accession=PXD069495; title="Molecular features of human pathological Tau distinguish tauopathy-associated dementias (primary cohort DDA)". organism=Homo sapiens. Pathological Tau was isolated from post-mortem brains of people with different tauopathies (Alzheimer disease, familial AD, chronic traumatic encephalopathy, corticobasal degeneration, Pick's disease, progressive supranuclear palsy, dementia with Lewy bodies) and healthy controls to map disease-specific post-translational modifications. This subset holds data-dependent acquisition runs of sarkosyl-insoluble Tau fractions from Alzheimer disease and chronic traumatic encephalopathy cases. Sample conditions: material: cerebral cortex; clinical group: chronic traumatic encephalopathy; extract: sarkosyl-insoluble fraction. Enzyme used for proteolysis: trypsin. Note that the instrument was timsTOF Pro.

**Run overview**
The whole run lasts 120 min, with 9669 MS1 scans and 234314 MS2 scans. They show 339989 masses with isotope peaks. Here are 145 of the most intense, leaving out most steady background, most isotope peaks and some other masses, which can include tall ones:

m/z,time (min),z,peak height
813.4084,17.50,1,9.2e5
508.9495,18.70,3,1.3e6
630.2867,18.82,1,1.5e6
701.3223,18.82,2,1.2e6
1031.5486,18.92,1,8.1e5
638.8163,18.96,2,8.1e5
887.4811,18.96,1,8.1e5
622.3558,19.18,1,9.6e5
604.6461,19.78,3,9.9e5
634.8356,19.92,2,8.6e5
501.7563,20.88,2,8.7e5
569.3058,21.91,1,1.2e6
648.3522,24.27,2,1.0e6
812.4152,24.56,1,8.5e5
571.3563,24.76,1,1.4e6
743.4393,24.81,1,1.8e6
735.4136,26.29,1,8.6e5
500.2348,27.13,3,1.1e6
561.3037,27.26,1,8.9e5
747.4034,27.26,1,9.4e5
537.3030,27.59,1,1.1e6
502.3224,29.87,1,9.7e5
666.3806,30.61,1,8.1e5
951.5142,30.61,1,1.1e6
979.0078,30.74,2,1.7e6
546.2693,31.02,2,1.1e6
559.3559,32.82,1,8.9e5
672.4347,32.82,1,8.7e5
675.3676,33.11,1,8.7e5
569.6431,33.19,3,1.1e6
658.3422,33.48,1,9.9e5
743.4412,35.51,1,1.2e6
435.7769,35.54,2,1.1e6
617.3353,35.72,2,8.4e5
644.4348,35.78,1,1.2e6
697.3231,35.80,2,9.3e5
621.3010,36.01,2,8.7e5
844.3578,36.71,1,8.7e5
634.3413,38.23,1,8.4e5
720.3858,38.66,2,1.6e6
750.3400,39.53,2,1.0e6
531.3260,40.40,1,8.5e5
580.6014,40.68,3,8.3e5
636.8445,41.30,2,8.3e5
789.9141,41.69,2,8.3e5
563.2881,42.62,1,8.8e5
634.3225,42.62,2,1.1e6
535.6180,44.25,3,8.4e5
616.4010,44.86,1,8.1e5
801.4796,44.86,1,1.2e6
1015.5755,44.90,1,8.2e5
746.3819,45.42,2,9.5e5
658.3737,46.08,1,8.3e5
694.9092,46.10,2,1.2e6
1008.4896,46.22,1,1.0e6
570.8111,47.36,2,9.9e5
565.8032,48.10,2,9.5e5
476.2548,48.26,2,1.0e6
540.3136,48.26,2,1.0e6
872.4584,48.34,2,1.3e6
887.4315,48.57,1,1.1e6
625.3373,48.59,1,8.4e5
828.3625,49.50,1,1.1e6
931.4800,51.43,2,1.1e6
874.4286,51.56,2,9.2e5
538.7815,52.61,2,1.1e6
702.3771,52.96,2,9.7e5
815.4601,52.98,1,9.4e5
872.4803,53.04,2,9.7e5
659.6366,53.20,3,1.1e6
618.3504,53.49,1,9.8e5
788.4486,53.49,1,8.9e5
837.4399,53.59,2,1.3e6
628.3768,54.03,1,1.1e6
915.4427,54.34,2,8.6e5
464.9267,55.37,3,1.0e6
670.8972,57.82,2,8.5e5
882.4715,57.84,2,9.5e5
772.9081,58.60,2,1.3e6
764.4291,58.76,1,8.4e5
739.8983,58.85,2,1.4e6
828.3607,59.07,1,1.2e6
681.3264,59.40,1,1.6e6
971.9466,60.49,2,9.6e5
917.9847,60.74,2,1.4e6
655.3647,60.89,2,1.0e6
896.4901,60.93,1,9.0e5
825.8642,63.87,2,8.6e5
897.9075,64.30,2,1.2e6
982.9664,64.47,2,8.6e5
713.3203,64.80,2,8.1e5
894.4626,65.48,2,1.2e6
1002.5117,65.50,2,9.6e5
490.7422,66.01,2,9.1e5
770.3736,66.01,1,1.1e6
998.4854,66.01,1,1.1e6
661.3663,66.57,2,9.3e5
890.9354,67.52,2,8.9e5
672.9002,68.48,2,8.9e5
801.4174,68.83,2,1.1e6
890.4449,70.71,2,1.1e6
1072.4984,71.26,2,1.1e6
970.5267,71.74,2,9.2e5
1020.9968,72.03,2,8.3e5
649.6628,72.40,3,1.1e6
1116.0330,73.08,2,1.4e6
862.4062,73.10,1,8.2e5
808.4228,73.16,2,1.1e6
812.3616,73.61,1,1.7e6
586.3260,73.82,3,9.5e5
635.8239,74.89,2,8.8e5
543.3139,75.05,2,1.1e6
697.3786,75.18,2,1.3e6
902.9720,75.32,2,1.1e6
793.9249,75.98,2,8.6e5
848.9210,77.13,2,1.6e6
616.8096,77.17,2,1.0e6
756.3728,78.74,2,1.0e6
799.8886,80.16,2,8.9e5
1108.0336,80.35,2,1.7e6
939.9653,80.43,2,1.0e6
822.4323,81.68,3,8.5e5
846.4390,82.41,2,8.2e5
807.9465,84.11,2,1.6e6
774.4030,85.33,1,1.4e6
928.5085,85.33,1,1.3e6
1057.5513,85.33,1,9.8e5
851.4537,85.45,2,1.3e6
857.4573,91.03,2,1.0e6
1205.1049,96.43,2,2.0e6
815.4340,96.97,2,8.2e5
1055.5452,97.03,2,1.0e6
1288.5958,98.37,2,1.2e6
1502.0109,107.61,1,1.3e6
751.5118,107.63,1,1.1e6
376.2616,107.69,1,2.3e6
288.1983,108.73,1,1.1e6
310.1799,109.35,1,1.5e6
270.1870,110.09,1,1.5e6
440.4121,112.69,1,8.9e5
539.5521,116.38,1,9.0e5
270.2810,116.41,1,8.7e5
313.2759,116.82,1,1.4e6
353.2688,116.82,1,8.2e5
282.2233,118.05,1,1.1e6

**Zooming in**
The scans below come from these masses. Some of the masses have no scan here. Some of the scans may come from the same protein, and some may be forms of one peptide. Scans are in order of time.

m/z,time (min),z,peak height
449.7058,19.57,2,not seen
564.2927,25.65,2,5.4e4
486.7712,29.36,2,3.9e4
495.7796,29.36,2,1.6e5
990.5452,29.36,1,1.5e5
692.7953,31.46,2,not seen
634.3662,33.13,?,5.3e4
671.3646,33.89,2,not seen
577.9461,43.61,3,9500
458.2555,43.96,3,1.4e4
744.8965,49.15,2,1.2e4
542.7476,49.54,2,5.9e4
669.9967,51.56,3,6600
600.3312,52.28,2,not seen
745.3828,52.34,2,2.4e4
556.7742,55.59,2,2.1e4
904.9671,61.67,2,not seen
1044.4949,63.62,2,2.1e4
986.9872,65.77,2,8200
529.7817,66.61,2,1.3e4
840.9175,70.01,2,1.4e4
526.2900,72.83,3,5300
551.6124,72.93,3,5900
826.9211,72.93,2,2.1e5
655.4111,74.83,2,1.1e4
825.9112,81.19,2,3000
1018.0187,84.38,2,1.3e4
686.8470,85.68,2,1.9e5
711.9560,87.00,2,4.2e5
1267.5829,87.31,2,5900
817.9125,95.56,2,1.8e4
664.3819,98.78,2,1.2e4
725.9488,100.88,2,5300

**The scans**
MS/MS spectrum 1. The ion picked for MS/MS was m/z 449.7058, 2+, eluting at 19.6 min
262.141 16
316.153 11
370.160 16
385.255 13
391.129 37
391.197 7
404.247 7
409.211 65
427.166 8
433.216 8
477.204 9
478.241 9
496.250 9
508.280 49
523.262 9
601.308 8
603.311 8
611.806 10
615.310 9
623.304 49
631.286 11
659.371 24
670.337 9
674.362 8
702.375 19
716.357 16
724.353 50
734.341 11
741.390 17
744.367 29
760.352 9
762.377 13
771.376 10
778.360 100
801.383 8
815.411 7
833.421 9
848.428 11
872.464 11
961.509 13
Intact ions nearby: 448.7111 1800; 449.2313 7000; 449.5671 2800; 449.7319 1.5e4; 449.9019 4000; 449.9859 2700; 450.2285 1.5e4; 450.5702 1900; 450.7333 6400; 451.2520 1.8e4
Best hit: C[+71.0371]TDVFDK, probability 99%
From: Heat shock 70 kDa protein 12A (HSPA12A, O43301)
Fragment matches:
m/z 262.141: y2
m/z 316.153: int. TDV
m/z 391.129: b3
m/z 391.197: y3-H2O
m/z 409.211: y3
m/z 508.280: y4
m/z 623.304: y5
m/z 724.353: y6

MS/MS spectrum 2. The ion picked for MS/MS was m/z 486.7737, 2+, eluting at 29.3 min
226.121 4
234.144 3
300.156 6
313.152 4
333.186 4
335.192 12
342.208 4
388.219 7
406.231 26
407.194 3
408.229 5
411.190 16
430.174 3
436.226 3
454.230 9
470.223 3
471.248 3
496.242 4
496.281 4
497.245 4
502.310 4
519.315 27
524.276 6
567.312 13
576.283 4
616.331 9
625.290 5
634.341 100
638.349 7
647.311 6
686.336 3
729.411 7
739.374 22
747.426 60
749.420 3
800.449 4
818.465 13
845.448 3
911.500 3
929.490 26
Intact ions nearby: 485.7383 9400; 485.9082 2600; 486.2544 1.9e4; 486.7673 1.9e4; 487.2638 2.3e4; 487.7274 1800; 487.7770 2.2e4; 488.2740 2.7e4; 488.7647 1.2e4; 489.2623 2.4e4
Best hit: AT[-18.0106]AIDIATSK, probability 85%
From: Heat shock 70 kDa protein 12A (HSPA12A, O43301)
Fragment matches:
m/z 226.121: b3
m/z 234.144: y2
m/z 300.156: int. AID
m/z 335.192: y3
m/z 388.219: y4-H2O
m/z 406.231: y4
m/z 436.226: b5-H2O
m/z 454.230: b5
m/z 519.315: y5
m/z 567.312: b6
m/z 616.331: y6-H2O
m/z 634.341: y6
m/z 638.349: b7
m/z 729.411: y7-H2O
m/z 747.426: y7
m/z 800.449: y8-H2O
m/z 818.465: y8

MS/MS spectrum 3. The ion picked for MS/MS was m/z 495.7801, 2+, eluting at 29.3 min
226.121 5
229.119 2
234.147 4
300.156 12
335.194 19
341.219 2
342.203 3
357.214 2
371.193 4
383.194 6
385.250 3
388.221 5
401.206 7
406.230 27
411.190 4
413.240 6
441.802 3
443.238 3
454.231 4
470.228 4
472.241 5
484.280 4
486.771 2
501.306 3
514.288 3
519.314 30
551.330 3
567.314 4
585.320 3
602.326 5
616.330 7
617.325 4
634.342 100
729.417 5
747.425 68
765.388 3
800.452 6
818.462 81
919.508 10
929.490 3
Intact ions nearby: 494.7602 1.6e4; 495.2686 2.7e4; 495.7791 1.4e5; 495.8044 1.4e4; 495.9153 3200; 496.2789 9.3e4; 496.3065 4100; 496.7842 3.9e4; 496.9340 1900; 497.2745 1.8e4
Compared with scan 2, this peptide measures about 18.01 Da heavier. Shared peaks include scan 2's y2, y3, y4, y5, y6, y7 and y8. Moved by the same mass: scan 2's b5 to 472.241, b6 to 585.320.
Best hit: ATAIDIATSK, probability 99%
From: Heat shock 70 kDa protein 12A (HSPA12A, O43301)
Fragment matches:
m/z 226.121: b3-H2O
m/z 229.119: int. ID
m/z 234.147: y2
m/z 300.156: int. AID
m/z 335.194: y3
m/z 342.203: int. IDI
m/z 357.214: b4
m/z 388.221: y4-H2O
m/z 401.206: int. TAID
m/z 406.230: y4
m/z 413.240: int. AIDI
m/z 454.231: b5-H2O
m/z 472.241: b5
m/z 486.771: precursor-H2O++
m/z 501.306: y5-H2O
m/z 519.314: y5
m/z 567.314: b6-H2O
m/z 585.320: b6
m/z 616.330: y6-H2O
m/z 634.342: y6
m/z 729.417: y7-H2O
m/z 747.425: y7
m/z 800.452: y8-H2O
m/z 818.462: y8
m/z 919.508: y9

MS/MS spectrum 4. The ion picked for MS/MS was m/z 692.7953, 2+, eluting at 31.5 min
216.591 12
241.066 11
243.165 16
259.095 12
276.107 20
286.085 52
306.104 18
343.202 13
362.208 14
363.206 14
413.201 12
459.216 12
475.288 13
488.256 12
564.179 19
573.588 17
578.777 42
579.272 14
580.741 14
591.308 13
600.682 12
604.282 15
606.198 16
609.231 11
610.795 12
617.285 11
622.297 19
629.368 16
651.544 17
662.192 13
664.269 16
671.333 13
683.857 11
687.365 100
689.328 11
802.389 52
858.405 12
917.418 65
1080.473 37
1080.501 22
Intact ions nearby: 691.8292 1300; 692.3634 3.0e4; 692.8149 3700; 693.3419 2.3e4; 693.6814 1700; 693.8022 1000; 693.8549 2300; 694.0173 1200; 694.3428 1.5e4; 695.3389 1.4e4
Best hit: EC[+71.0371]YDDPDISAGK as its M+1 isotope, probability 99%
From: Ubiquitin carboxyl-terminal hydrolase CYLD (CYLD, Q9NQC7)
Fragment matches:
m/z 286.085: b2-H2O
m/z 362.208: y4
m/z 413.201: int. PDIS
m/z 459.216: y9++
m/z 475.288: y5
m/z 564.179: b4-H2O
m/z 687.365: y7
m/z 802.389: y8
m/z 917.418: y9
m/z 1080.473: y10

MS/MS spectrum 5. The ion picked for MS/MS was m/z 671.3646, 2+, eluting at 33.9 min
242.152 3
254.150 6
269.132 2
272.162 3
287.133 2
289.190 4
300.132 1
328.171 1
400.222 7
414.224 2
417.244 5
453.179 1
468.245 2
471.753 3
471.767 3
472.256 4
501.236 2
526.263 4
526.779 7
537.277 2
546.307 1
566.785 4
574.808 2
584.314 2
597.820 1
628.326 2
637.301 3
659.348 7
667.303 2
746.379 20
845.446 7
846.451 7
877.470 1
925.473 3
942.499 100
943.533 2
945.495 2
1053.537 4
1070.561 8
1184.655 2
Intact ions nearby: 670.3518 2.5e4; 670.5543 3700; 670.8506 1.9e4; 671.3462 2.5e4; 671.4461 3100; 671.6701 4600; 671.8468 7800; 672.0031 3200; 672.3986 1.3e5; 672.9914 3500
Best hit: ASLQPVSNQIER, probability 99%
From: Ubiquitin carboxyl-terminal hydrolase CYLD (CYLD, Q9NQC7)
Fragment matches:
m/z 242.152: int. LQ
m/z 254.150: b3-H2O
m/z 272.162: b3
m/z 287.133: y2-NH3
m/z 400.222: b4
m/z 414.224: y7-H2O++
m/z 417.244: y3
m/z 471.753: y8++
m/z 526.263: int. PVSNQ
m/z 526.779: y9-H2O++
m/z 659.348: y5
m/z 746.379: y6
m/z 845.446: y7
m/z 846.451: y7 isotope
m/z 925.473: b9
m/z 942.499: y8
m/z 1053.537: y9-NH3
m/z 1070.561: y9

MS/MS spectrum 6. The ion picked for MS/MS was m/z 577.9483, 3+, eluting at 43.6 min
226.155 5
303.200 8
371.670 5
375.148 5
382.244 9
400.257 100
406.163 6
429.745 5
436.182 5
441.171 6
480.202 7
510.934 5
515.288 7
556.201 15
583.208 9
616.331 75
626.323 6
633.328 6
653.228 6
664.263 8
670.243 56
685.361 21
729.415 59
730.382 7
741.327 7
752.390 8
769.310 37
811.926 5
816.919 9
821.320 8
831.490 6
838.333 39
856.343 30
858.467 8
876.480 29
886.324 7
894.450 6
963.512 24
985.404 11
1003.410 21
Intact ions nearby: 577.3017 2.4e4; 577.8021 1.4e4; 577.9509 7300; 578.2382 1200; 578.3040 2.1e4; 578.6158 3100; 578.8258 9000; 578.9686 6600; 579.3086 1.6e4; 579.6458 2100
Best hit: SSEHDNVSFITDPGVK, probability 99%
From: Heat shock 70 kDa protein 12A (HSPA12A, O43301)
Fragment matches:
m/z 303.200: y3
m/z 382.244: y4-H2O
m/z 400.257: y4
m/z 429.745: y8-H2O++
m/z 441.171: b4
m/z 515.288: y5
m/z 556.201: b5
m/z 616.331: y6
m/z 670.243: b6
m/z 729.415: y7
m/z 769.310: b7
m/z 838.333: b8-H2O
m/z 856.343: b8
m/z 858.467: y8-H2O
m/z 876.480: y8
m/z 963.512: y9
m/z 985.404: b9-H2O
m/z 1003.410: b9

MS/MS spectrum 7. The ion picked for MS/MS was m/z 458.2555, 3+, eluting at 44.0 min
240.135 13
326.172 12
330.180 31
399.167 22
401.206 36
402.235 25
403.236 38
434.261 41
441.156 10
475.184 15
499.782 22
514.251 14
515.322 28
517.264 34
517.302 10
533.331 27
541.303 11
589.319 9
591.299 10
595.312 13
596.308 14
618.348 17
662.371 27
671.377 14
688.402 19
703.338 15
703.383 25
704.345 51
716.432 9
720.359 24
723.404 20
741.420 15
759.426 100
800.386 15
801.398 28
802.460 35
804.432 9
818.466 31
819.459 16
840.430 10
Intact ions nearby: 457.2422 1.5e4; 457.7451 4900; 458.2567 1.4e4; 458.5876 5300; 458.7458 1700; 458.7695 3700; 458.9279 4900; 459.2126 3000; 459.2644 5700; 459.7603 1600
Best hit: D[-18.0106]LFQKPEVSTVK, probability 35%
From: Heat shock 70 kDa protein 12A (HSPA12A, O43301), if the peptide is right
Fragment matches:
m/z 326.172: int. PEV
m/z 330.180: a3
m/z 434.261: y4
m/z 499.782: y9-NH3++
m/z 514.251: int. PEVST
m/z 515.322: y5-H2O
m/z 533.331: y5
m/z 662.371: y6
m/z 741.420: y7-H2O
m/z 759.426: y7
m/z 840.430: b7

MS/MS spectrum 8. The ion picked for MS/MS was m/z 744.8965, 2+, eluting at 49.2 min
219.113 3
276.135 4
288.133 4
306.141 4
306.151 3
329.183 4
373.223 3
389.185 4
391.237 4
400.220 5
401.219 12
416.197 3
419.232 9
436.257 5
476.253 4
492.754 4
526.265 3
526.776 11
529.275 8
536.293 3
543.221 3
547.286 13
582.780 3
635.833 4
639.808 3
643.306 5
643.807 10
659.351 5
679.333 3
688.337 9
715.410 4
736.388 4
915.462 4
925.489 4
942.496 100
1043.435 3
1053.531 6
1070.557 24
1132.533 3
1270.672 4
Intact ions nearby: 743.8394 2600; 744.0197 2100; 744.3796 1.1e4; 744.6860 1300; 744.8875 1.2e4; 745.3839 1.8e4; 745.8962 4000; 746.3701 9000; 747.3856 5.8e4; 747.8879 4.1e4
Relative to scan 5, this peptide measures about 147.06 Da heavier. The peaks in common include scan 5's y5, y8 and y9. Moved by the same mass: scan 5's b3 to 419.232 (b4 here), b4 to 547.286 (b5 here).
Best hit: FASLQPVSNQIER, probability 90%
From: Ubiquitin carboxyl-terminal hydrolase CYLD (CYLD, Q9NQC7)
Fragment matches:
m/z 219.113: b2
m/z 288.133: b3-H2O
m/z 306.141: b3
m/z 329.183: int. SLQ
m/z 400.220: y3-NH3
m/z 401.219: b4-H2O
m/z 419.232: b4
m/z 526.776: y9-H2O++
m/z 529.275: b5-H2O
m/z 547.286: b5
m/z 635.833: y11++
m/z 659.351: y5
m/z 736.388: precursor-NH3++
m/z 925.489: y8-NH3
m/z 942.496: y8
m/z 1053.531: y9-NH3
m/z 1070.557: y9
m/z 1270.672: y11

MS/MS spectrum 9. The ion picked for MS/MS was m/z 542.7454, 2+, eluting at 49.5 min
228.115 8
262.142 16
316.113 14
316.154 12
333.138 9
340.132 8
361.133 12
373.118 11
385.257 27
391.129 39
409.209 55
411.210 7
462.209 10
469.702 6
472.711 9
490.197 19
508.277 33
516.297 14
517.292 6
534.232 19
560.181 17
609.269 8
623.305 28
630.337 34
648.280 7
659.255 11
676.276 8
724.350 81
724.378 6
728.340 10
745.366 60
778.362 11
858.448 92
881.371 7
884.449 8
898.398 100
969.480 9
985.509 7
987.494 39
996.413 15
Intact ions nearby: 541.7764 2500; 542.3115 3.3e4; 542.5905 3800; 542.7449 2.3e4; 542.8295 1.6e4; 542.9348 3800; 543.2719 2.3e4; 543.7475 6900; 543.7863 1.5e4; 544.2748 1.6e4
Against scan 1, the neutral mass is about 186.08 Da heavier. Recurring here: that scan's y2, y3, y4, y5 and y6.
Best hit: WC[+71.0371]TDVFDK, probability 99%
From: Heat shock 70 kDa protein 12A (HSPA12A, O43301)
Fragment matches:
m/z 262.142: y2
m/z 333.138: a2
m/z 361.133: b2
m/z 373.118: int. C[+71.0371]TD-H2O
m/z 391.129: int. C[+71.0371]TD
m/z 409.209: y3
m/z 490.197: int. C[+71.0371]TDV
m/z 508.277: y4
m/z 534.232: precursor-NH3++
m/z 623.305: y5
m/z 648.280: a5
m/z 676.276: b5
m/z 724.350: y6
m/z 881.371: y7-NH3
m/z 898.398: y7

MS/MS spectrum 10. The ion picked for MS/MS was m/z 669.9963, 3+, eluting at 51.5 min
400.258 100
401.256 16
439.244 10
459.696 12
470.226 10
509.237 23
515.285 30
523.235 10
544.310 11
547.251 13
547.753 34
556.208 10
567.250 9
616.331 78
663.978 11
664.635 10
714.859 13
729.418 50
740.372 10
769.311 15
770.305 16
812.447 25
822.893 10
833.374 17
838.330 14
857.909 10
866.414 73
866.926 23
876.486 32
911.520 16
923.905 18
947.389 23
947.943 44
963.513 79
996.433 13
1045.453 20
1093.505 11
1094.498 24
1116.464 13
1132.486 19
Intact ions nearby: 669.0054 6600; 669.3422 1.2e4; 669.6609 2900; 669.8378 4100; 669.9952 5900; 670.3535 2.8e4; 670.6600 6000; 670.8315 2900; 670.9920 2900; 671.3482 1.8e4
Against scan 6, the neutral mass is about 276.14 Da heavier. Recurring here: that scan's y4, y5, y6, y7, y8 and y9. Moved by the same mass: scan 6's b7 to 1045.453 (b9 here), b8 to 1132.486 (b10 here).
Best hit: IYSSEHDNVSFITDPGVK, probability 99%
From: Heat shock 70 kDa protein 12A (HSPA12A, O43301)
Fragment matches:
m/z 400.258: y4
m/z 515.285: y5
m/z 523.235: b9++
m/z 616.331: y6
m/z 663.978: precursor-H2O+++
m/z 714.859: y13++
m/z 729.418: y7
m/z 822.893: y15++
m/z 857.909: y16-NH3++
m/z 866.414: y16++
m/z 876.486: y8
m/z 947.943: y17++
m/z 963.513: y9
m/z 1045.453: b9
m/z 1132.486: b10

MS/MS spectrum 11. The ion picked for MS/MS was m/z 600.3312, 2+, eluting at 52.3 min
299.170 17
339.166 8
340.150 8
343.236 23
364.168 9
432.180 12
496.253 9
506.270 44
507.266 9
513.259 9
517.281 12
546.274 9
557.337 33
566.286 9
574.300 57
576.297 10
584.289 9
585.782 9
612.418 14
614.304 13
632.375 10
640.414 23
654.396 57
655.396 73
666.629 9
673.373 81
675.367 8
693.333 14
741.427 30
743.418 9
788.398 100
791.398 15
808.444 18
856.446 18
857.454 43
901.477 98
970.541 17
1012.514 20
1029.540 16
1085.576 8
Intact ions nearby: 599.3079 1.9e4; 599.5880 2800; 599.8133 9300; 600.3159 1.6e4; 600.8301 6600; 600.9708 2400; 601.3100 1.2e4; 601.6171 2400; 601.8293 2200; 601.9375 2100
Best hit: GLQIDVGC[+71.0371]PVK, probability 99%
From: Ubiquitin carboxyl-terminal hydrolase CYLD (CYLD, Q9NQC7)
Fragment matches:
m/z 299.170: b3
m/z 343.236: y3
m/z 506.270: y9-H2O++
m/z 517.281: y4
m/z 574.300: y5
m/z 673.373: y6
m/z 788.398: y7
m/z 901.477: y8
m/z 1012.514: y9-NH3
m/z 1029.540: y9

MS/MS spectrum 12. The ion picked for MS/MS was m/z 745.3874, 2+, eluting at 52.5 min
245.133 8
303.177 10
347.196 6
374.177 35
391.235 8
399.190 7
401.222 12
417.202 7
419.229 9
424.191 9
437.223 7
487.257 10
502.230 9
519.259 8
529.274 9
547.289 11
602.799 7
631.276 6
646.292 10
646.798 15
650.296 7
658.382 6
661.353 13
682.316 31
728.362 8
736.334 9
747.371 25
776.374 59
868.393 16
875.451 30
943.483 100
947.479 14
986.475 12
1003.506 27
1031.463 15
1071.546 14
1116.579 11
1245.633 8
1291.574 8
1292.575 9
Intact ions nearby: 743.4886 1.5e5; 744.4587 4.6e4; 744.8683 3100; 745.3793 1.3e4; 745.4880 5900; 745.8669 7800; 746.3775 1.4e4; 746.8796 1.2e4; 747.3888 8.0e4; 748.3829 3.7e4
Against scan 8, this peptide measures about 0.98 Da heavier. Recurring here: scan 8's b4 and b5. Moved by the same mass: scan 8's y8 to 943.483, y9 to 1071.546.
Best hit: FASLQPVSN[+0.9840]QIER, probability 50%; or FASLQPVSNQ[+0.9840]IER, probability 15%
Localization is not certain.
From: Ubiquitin carboxyl-terminal hydrolase CYLD (CYLD, Q9NQC7), if the peptide is right
Fragment matches for the first candidate:
m/z 391.235: a4
m/z 399.190: int. PVSN[+0.9840]
m/z 401.222: b4-H2O
m/z 419.229: b4
m/z 529.274: b5-H2O
m/z 547.289: b5
m/z 747.371: y6
m/z 943.483: y8
m/z 1071.546: y9

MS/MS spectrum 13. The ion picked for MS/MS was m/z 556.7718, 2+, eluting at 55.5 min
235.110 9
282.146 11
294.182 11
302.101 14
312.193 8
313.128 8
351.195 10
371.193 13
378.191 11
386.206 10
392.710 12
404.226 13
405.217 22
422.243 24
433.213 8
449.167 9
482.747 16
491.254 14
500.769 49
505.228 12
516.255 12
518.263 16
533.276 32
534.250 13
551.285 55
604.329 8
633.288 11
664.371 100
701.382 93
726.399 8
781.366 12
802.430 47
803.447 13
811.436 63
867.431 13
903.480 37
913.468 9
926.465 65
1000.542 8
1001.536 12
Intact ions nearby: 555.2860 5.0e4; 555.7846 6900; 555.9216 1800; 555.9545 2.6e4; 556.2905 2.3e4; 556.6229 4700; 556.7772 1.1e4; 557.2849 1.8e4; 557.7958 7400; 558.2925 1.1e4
Best hit: GEDFIEQFK, probability 99%
From: Heat shock 70 kDa protein 12A (HSPA12A, O43301)
Fragment matches:
m/z 294.182: y2
m/z 302.101: b3
m/z 371.193: int. IEQ
m/z 405.217: y3-NH3
m/z 422.243: y3
m/z 449.167: b4
m/z 505.228: int. EDFI
m/z 518.263: int. FIEQ
m/z 533.276: y4-H2O
m/z 534.250: y4-NH3
m/z 551.285: y4
m/z 664.371: y5
m/z 811.436: y6
m/z 926.465: y7

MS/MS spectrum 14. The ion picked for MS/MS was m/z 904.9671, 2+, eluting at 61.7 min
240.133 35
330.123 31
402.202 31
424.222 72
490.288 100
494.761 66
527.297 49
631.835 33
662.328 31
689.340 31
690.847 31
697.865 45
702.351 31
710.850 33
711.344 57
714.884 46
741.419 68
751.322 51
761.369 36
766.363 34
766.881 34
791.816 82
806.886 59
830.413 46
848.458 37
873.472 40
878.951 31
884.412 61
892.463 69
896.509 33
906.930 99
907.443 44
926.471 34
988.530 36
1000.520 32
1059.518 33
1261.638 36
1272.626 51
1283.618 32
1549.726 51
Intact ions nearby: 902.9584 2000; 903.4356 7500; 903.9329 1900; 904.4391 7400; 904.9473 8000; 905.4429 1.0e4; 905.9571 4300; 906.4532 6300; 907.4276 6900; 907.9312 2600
Best hit: REIQTLMQFGDTEIK, probability 99%
From: Heat shock 70 kDa protein 12A (HSPA12A, O43301)
Fragment matches:
m/z 490.288: y4
m/z 527.297: b4
m/z 662.328: y6
m/z 710.850: b12++
m/z 741.419: b6
m/z 766.363: b13-H2O++
m/z 1000.520: b8
m/z 1549.726: b13

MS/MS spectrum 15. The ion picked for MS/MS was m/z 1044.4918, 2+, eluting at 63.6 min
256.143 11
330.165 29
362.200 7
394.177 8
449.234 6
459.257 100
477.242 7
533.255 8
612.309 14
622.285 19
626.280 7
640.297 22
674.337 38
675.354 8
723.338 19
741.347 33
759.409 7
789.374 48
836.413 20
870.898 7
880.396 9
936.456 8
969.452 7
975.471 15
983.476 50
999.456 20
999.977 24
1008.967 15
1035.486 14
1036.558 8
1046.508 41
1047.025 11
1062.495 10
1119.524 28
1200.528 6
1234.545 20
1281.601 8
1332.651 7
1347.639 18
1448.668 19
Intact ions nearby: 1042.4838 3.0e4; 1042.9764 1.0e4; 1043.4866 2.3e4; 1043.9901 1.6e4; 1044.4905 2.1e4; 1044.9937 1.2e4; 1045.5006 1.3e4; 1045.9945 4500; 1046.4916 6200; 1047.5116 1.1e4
Best hit: SELFYTLN[+0.9840]GSSVDSQPQSK, probability 99%
From: Ubiquitin carboxyl-terminal hydrolase CYLD (CYLD, Q9NQC7)
Fragment matches:
m/z 330.165: b3
m/z 362.200: y3
m/z 449.234: a4
m/z 459.257: y4
m/z 477.242: b4
m/z 622.285: b5-H2O
m/z 640.297: b5
m/z 674.337: y6
m/z 723.338: b6-H2O
m/z 741.347: b6
m/z 789.374: y7
m/z 836.413: b7-H2O
m/z 870.898: y16-H2O++
m/z 936.456: y17++
m/z 969.452: b8
m/z 975.471: y9
m/z 1035.486: precursor-H2O++
m/z 1062.495: y10
m/z 1119.524: y11
m/z 1200.528: b11
m/z 1234.545: y12
m/z 1281.601: b12-H2O
m/z 1347.639: y13
m/z 1448.668: y14

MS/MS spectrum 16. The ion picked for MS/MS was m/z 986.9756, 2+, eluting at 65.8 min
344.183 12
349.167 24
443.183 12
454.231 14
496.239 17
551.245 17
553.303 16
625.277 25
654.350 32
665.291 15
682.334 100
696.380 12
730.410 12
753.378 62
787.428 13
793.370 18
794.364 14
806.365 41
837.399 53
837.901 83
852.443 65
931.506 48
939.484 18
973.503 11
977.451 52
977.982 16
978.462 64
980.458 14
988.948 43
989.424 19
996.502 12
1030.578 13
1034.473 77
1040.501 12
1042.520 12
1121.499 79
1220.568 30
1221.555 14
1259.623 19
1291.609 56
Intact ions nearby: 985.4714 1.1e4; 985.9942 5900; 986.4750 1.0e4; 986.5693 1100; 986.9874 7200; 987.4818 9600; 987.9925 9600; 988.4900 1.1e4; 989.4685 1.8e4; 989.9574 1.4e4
Best hit: ADLPEGVAVSGPSPAEFC[+71.0371]R, probability 99%
From: Mitochondrial Rho GTPase 2 (RHOT2, Q8IXI1)
Fragment matches:
m/z 349.167: y2
m/z 454.231: int. PEGVA
m/z 496.239: y3
m/z 625.277: y4
m/z 654.350: a7
m/z 682.334: b7
m/z 753.378: b8
m/z 793.370: y6
m/z 837.399: y16++
m/z 837.901: y16++ isotope
m/z 852.443: b9
m/z 939.484: b10
m/z 977.451: y8
m/z 977.982: precursor-H2O++
m/z 978.462: precursor-NH3++
m/z 996.502: b11
m/z 1034.473: y9
m/z 1121.499: y10
m/z 1220.568: y11
m/z 1259.623: b14-H2O
m/z 1291.609: y12

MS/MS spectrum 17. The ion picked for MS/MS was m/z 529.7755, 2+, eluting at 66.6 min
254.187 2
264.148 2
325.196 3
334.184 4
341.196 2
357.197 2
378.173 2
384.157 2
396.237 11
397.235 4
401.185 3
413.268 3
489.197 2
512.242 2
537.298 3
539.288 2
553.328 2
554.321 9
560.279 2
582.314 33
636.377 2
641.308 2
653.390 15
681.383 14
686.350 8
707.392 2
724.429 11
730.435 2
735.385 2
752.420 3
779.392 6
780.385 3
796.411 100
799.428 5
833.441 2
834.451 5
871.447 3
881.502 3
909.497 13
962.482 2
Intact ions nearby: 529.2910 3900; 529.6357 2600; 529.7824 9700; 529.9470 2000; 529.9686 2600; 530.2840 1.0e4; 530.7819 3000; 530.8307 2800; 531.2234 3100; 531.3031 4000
Best hit: RPAAWVDLM, probability 99%
From: Heat shock 70 kDa protein 12A (HSPA12A, O43301)
Fragment matches:
m/z 325.196: b3
m/z 341.196: b6++
m/z 378.173: y3
m/z 396.237: b4
m/z 401.185: int. WVD
m/z 554.321: a5
m/z 582.314: b5
m/z 653.390: a6
m/z 681.383: b6
m/z 779.392: b7-NH3
m/z 796.411: b7
m/z 881.502: a8
m/z 909.497: b8

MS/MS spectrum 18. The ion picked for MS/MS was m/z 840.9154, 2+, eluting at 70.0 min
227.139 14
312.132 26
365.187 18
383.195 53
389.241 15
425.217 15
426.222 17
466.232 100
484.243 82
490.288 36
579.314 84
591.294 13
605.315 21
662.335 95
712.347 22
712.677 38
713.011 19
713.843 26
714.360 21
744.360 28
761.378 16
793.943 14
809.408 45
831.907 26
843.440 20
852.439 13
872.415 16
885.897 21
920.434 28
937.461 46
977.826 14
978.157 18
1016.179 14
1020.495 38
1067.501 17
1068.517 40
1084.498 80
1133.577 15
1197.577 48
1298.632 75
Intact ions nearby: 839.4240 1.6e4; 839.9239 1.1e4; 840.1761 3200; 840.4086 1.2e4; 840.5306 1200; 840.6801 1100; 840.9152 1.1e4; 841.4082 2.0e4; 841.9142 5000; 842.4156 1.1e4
Against scan 14, the neutral mass is about 128.10 Da lighter. The peaks in common include scan 14's y4 and y6. Moved by the same mass: that scan's b8 to 872.415 (b7 here).
Best hit: [+27.9949]-EIQTLMQFGDTEIK, probability 65%; or EIQT[+27.9949]LMQFGDTEIK, probability 10%
Localization is not certain.
From: Heat shock 70 kDa protein 12A (HSPA12A, O43301), if the peptide is right
Fragment matches for the first candidate:
m/z 389.241: y3
m/z 490.288: y4
m/z 591.294: y10++
m/z 605.315: y5
m/z 662.335: y6
m/z 744.360: b6
m/z 809.408: y7
m/z 831.907: precursor-H2O++
m/z 872.415: b7
m/z 920.434: y8-NH3
m/z 937.461: y8
m/z 1068.517: y9

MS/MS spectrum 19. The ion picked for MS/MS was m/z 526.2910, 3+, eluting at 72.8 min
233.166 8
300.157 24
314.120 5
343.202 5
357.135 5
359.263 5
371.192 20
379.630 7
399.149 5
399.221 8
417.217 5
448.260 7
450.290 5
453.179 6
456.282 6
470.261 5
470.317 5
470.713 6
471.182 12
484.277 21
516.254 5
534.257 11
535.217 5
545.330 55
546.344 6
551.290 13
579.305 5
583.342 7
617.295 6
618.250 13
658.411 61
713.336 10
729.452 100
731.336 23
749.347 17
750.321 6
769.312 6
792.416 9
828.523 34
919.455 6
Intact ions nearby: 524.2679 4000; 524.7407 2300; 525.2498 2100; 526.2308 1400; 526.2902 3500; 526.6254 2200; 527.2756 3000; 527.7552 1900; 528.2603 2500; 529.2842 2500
Best hit: FISADQSVALGELVK, probability 90%
From: Heat shock 70 kDa protein 12A (HSPA12A, O43301)
Fragment matches:
m/z 233.166: a2
m/z 300.157: int. LGE
m/z 359.263: y3
m/z 371.192: int. ALGE
m/z 399.221: int. GELV
m/z 534.257: b5
m/z 545.330: y5
m/z 658.411: y6
m/z 729.452: y7
m/z 731.336: b7-H2O
m/z 749.347: b7
m/z 828.523: y8
m/z 919.455: b9

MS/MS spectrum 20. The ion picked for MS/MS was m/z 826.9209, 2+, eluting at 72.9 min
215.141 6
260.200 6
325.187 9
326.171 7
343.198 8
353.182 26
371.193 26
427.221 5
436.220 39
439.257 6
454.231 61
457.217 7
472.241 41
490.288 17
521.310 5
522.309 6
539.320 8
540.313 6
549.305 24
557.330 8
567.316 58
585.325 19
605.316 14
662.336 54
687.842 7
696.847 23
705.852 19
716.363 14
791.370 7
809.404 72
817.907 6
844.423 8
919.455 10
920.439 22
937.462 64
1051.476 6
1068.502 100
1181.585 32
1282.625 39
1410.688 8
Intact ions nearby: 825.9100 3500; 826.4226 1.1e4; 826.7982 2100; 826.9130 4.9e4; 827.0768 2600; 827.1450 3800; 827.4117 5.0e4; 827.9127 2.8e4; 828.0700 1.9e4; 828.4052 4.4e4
Relative to scan 14, the neutral mass is about 156.09 Da lighter. Shared peaks include scan 14's y4 and y6. Shifted by that mass: scan 14's b6 to 585.325 (b5 here), b8 to 844.423 (b7 here).
Best hit: EIQTLMQFGDTEIK, probability 99%
From: Heat shock 70 kDa protein 12A (HSPA12A, O43301)
Fragment matches:
m/z 215.141: a2
m/z 260.200: y2
m/z 343.198: a3
m/z 353.182: b3-H2O
m/z 371.193: b3
m/z 454.231: b4-H2O
m/z 472.241: b4
m/z 490.288: y4
m/z 557.330: a5
m/z 567.316: b5-H2O
m/z 585.325: b5
m/z 605.316: y5
m/z 662.336: y6
m/z 696.847: y12-H2O++
m/z 705.852: y12++
m/z 716.363: b6
m/z 809.404: y7
m/z 817.907: precursor-H2O++
m/z 844.423: b7
m/z 919.455: y8-H2O
m/z 920.439: y8-NH3
m/z 937.462: y8
m/z 1051.476: y9-NH3
m/z 1068.502: y9
m/z 1181.585: y10
m/z 1282.625: y11
m/z 1410.688: y12

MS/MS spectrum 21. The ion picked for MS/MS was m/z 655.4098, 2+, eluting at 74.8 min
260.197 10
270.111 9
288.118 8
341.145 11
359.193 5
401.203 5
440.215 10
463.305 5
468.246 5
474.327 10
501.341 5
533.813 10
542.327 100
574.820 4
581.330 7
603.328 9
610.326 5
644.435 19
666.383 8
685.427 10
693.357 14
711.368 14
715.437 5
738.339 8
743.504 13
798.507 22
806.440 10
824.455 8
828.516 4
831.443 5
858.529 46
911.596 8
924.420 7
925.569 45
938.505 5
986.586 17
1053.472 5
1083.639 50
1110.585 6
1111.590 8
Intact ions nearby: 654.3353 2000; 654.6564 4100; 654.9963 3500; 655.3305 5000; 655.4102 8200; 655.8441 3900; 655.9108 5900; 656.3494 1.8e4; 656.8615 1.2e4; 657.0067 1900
Best hit: IIPQDVGLTILK, probability 99%
From: Heat shock 70 kDa protein 12A (HSPA12A, O43301)
Fragment matches:
m/z 260.197: y2
m/z 341.145: int. PQD
m/z 440.215: int. PQDV
m/z 474.327: y4
m/z 533.813: y10-NH3++
m/z 542.327: y10++
m/z 644.435: y6
m/z 666.383: b6
m/z 743.504: y7
m/z 858.529: y8
m/z 986.586: y9
m/z 1083.639: y10

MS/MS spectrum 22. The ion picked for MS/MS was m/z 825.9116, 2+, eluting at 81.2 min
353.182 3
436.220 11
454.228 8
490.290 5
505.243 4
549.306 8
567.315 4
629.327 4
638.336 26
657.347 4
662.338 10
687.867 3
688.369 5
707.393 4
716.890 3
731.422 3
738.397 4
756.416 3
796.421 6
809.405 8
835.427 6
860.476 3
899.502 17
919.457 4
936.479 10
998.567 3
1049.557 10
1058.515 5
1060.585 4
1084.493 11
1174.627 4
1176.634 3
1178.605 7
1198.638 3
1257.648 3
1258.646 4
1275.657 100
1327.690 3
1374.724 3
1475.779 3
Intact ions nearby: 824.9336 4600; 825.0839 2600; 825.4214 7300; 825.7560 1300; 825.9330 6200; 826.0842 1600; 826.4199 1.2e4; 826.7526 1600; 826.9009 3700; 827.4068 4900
Best hit: [-18.0106]-EIQTLM[+15.9949]QFGDTEIK, probability 40%
From: Heat shock 70 kDa protein 12A (HSPA12A, O43301), if the peptide is right
Fragment matches:
m/z 353.182: b3
m/z 436.220: b4-H2O
m/z 454.228: b4
m/z 490.290: y4
m/z 549.306: b5-H2O
m/z 567.315: b5
m/z 662.338: y6
m/z 809.405: y7
m/z 919.457: y8-H2O
m/z 1084.493: y9
m/z 1475.779: y13-CH4SO

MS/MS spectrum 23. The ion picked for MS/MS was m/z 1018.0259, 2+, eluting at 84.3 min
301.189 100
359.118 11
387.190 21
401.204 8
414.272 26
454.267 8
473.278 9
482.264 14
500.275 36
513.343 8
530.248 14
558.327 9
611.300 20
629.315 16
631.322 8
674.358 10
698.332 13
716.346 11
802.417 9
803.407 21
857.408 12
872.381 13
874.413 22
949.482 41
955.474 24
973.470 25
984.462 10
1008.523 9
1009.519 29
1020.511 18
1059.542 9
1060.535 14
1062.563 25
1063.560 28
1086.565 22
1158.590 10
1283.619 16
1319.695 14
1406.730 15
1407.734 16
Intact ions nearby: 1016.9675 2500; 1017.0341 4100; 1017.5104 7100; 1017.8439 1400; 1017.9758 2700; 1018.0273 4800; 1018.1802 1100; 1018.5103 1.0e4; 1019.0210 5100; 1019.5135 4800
Best hit: VGETIESGTVIFC[+71.0371]DVLPGK, probability 99%
From: Ubiquitin carboxyl-terminal hydrolase CYLD (CYLD, Q9NQC7)
Fragment matches:
m/z 301.189: y3
m/z 387.190: b4
m/z 401.204: int. GETI
m/z 414.272: y4
m/z 482.264: b5-H2O
m/z 500.275: b5
m/z 513.343: y5
m/z 611.300: b6-H2O
m/z 629.315: b6
m/z 698.332: b7-H2O
m/z 716.346: b7
m/z 802.417: y7
m/z 874.413: b9
m/z 949.482: y8
m/z 955.474: b10-H2O
m/z 973.470: b10
m/z 1009.519: precursor-NH3++
m/z 1062.563: y9
m/z 1063.560: y9 isotope
m/z 1086.565: b11
m/z 1319.695: y12
m/z 1406.730: y13
m/z 1407.734: y13 isotope

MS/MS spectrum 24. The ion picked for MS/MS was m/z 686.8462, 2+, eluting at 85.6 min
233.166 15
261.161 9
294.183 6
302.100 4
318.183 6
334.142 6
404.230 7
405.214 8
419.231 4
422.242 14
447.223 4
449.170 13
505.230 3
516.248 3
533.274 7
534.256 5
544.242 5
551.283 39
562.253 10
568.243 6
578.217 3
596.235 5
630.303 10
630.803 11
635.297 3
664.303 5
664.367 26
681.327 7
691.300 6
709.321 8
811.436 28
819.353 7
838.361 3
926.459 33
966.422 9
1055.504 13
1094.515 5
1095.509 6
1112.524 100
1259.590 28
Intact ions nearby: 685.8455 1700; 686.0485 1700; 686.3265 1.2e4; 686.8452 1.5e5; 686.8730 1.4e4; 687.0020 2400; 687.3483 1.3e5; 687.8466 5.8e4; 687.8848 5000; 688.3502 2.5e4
Compared with scan 13, the neutral mass is about 260.15 Da heavier. Shared peaks include that scan's y2, y3, y4, y5, y6 and y7. Moved by the same mass: that scan's b3 to 562.253 (b5 here), b4 to 709.321 (b6 here).
Best hit: IFGEDFIEQFK, probability 99%
From: Heat shock 70 kDa protein 12A (HSPA12A, O43301)
Fragment matches:
m/z 233.166: a2
m/z 261.161: b2
m/z 294.183: y2
m/z 302.100: int. GED
m/z 318.183: b3
m/z 334.142: int. FGE
m/z 404.230: y3-H2O
m/z 405.214: y3-NH3
m/z 419.231: a4
m/z 422.242: y3
m/z 447.223: b4
m/z 449.170: int. FGED
m/z 505.230: int. EDFI
m/z 533.274: y4-H2O
m/z 534.256: y4-NH3
m/z 544.242: b5-H2O
m/z 551.283: y4
m/z 562.253: b5
m/z 630.303: y10++
m/z 630.803: y10++ isotope
m/z 664.367: y5
m/z 681.327: a6
m/z 691.300: b6-H2O
m/z 709.321: b6
m/z 811.436: y6
m/z 926.459: y7
m/z 1055.504: y8
m/z 1094.515: y9-H2O
m/z 1095.509: y9-NH3
m/z 1112.524: y9
m/z 1259.590: y10

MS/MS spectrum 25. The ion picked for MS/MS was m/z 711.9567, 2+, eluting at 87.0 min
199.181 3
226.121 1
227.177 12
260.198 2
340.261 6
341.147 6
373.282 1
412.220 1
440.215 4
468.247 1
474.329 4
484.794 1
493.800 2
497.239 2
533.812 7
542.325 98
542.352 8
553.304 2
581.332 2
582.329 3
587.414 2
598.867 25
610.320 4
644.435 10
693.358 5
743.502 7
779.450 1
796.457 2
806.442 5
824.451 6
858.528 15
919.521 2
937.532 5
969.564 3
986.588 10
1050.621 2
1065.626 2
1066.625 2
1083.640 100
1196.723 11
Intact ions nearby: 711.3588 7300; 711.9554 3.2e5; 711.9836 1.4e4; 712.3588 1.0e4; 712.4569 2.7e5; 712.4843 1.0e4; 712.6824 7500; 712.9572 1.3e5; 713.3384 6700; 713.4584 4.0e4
Relative to scan 21, this peptide measures about 113.09 Da heavier. Shared peaks include scan 21's y2, y4, y6, y7, y8, y9, y10 and y10++.
Best hit: IIIPQDVGLTILK, probability 99%
From: Heat shock 70 kDa protein 12A (HSPA12A, O43301)
Fragment matches:
m/z 199.181: a2
m/z 226.121: int. PQ
m/z 227.177: b2
m/z 260.198: y2
m/z 340.261: b3
m/z 341.147: int. PQD
m/z 373.282: y3
m/z 440.215: int. PQDV
m/z 474.329: y4
m/z 484.794: y9-H2O++
m/z 493.800: y9++
m/z 497.239: int. PQDVG
m/z 533.812: y10-NH3++
m/z 542.325: y10++
m/z 587.414: y5
m/z 598.867: y11++
m/z 610.320: int. PQDVGL
m/z 644.435: y6
m/z 743.502: y7
m/z 858.528: y8
m/z 969.564: y9-NH3
m/z 986.588: y9
m/z 1050.621: b10
m/z 1065.626: y10-H2O
m/z 1066.625: y10-NH3
m/z 1083.640: y10
m/z 1196.723: y11

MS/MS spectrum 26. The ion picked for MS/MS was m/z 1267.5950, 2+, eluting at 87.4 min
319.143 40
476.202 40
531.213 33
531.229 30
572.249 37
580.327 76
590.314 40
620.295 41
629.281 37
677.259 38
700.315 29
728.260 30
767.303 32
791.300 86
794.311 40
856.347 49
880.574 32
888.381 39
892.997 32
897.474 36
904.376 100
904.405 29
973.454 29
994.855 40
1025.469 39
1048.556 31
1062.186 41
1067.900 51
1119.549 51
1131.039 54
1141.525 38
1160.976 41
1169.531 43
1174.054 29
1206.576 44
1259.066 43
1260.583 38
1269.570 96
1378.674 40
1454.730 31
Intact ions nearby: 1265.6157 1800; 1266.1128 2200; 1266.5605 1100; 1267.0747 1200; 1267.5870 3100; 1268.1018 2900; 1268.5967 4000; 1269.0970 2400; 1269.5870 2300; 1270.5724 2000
Best hit: not identified

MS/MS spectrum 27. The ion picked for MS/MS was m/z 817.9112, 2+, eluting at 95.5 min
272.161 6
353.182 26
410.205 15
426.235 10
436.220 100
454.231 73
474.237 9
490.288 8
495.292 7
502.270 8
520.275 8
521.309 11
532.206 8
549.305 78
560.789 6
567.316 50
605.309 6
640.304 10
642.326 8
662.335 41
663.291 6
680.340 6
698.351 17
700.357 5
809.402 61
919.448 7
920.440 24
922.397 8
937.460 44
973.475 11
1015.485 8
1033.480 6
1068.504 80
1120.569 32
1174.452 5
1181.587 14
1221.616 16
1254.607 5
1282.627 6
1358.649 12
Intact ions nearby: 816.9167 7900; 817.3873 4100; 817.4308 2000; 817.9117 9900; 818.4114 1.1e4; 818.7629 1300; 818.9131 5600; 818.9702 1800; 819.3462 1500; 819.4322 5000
Against scan 20, this peptide measures about 18.02 Da lighter. Shared peaks include scan 20's y4, y5, y6, y7, y8, y9, y10 and y11. Shifted by that mass: that scan's b3 to 353.182, b4 to 454.231, b5 to 567.316, b6 to 698.351.
Best hit: [-18.0106]-EIQTLMQFGDTEIK, probability 75%
From: Heat shock 70 kDa protein 12A (HSPA12A, O43301), if the peptide is right
Fragment matches:
m/z 353.182: b3
m/z 426.235: a4
m/z 436.220: b4-H2O
m/z 454.231: b4
m/z 474.237: int. QTLM
m/z 490.288: y4
m/z 549.305: b5-H2O
m/z 567.316: b5
m/z 605.309: y5
m/z 662.335: y6
m/z 680.340: b6-H2O
m/z 698.351: b6
m/z 809.402: y7
m/z 919.448: y8-H2O
m/z 920.440: y8-NH3
m/z 937.460: y8
m/z 973.475: b8
m/z 1068.504: y9
m/z 1181.587: y10
m/z 1282.627: y11

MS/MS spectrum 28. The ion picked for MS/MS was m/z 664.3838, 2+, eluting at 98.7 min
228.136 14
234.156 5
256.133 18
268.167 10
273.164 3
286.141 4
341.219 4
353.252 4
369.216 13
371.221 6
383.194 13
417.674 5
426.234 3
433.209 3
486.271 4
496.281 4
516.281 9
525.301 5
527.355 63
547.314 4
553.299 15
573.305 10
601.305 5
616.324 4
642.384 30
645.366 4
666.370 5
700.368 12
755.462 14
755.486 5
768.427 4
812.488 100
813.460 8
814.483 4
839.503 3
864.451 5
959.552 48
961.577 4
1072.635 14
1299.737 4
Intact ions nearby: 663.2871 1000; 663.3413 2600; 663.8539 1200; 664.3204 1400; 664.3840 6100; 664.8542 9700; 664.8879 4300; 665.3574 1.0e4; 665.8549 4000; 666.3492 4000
Best hit: [+27.9949]-GAVLFGLDPAVIK, probability 85%
From: Heat shock 70 kDa protein 12A (HSPA12A, O43301)
Fragment matches:
m/z 228.136: a3
m/z 256.133: b3
m/z 268.167: int. PAV
m/z 286.141: int. GLD
m/z 341.219: a4
m/z 369.216: b4
m/z 383.194: int. GLDP
m/z 433.209: int. FGLD
m/z 516.281: b5
m/z 527.355: y5
m/z 573.305: b6
m/z 642.384: y6
m/z 755.462: y7
m/z 812.488: y8
m/z 959.552: y9
m/z 1072.635: y10

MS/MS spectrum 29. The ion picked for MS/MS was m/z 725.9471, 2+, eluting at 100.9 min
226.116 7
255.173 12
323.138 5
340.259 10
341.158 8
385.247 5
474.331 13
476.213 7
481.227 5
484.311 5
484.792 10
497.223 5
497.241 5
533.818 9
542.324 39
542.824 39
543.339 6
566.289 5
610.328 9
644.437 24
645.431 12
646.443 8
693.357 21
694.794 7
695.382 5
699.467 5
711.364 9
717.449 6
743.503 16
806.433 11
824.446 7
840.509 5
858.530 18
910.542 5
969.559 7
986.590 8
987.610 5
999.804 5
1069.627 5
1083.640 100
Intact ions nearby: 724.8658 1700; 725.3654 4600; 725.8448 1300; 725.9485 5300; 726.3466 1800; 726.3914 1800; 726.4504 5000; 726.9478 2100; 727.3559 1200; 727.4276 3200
Against scan 25, this peptide measures about 27.98 Da heavier. The peaks in common include scan 25's y4, y6, y7, y8, y9, y10 and y10++.
Best hit: [+27.9949]-IIIPQDVGLTILK, probability 85%
From: Heat shock 70 kDa protein 12A (HSPA12A, O43301)
Fragment matches:
m/z 255.173: b2
m/z 340.259: a3
m/z 385.247: int. GLTI
m/z 474.331: y4
m/z 484.792: y9-H2O++
m/z 533.818: y10-NH3++
m/z 542.324: y10++
m/z 542.824: y10++ isotope
m/z 644.437: y6
m/z 743.503: y7
m/z 840.509: y8-H2O
m/z 858.530: y8
m/z 969.559: y9-NH3
m/z 986.590: y9
m/z 1083.640: y10

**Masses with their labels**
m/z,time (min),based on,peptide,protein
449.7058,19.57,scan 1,C[+71.0371]TDVFDK,HSPA12A
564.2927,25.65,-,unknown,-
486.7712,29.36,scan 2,AT[-18.0106]AIDIATSK,HSPA12A
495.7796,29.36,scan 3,ATAIDIATSK,HSPA12A
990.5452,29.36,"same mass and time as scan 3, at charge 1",ATAIDIATSK,HSPA12A
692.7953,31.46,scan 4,EC[+71.0371]YDDPDISAGK as its M+1 isotope,CYLD
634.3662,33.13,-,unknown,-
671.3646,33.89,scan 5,ASLQPVSNQIER,CYLD
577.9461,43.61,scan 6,SSEHDNVSFITDPGVK,HSPA12A
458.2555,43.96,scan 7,D[-18.0106]LFQKPEVSTVK (only a guess),"HSPA12A, if the peptide is right"
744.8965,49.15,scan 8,FASLQPVSNQIER,CYLD
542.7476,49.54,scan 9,WC[+71.0371]TDVFDK,HSPA12A
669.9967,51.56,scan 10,IYSSEHDNVSFITDPGVK,HSPA12A
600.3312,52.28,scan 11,GLQIDVGC[+71.0371]PVK,CYLD
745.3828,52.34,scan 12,FASLQPVSN[+0.9840]QIER (uncertain),"CYLD, if the peptide is right"
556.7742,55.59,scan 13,GEDFIEQFK,HSPA12A
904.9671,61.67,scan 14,REIQTLMQFGDTEIK,HSPA12A
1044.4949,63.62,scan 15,SELFYTLN[+0.9840]GSSVDSQPQSK,CYLD
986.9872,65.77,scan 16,ADLPEGVAVSGPSPAEFC[+71.0371]R,RHOT2
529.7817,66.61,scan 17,RPAAWVDLM,HSPA12A
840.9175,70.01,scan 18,[+27.9949]-EIQTLMQFGDTEIK (uncertain),"HSPA12A, if the peptide is right"
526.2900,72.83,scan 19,FISADQSVALGELVK,HSPA12A
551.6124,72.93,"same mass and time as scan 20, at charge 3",EIQTLMQFGDTEIK,HSPA12A
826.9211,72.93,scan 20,EIQTLMQFGDTEIK,HSPA12A
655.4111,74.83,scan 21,IIPQDVGLTILK,HSPA12A
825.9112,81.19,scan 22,[-18.0106]-EIQTLM[+15.9949]QFGDTEIK (only a guess),"HSPA12A, if the peptide is right"
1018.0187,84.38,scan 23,VGETIESGTVIFC[+71.0371]DVLPGK,CYLD
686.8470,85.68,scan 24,IFGEDFIEQFK,HSPA12A
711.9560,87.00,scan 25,IIIPQDVGLTILK,HSPA12A
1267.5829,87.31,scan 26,unknown,-
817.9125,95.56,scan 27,[-18.0106]-EIQTLMQFGDTEIK (uncertain),"HSPA12A, if the peptide is right"
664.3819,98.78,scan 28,[+27.9949]-GAVLFGLDPAVIK,HSPA12A
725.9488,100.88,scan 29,[+27.9949]-IIIPQDVGLTILK,HSPA12A

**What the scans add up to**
- Scans 1, 2, 3, 6, 9, 10, 13, 14, 17, 19, 20, 21, 24, 25, 28 and 29: 14 peptides of Heat shock 70 kDa protein 12A (HSPA12A, O43301). These scans cover residues 362-372, 375-383, 504-529, 563-585, 602-619 and 640-664 of its 675 residues. Scans 7, 18, 22 and 27 may belong here too.
- Scans 4, 5, 8, 11, 15 and 23: 6 peptides of Ubiquitin carboxyl-terminal hydrolase CYLD (CYLD, Q9NQC7). These scans cover residues 122-132, 240-258, 352-370, 545-557 and 801-812 of its 956 residues. Scan 12 may belong here too.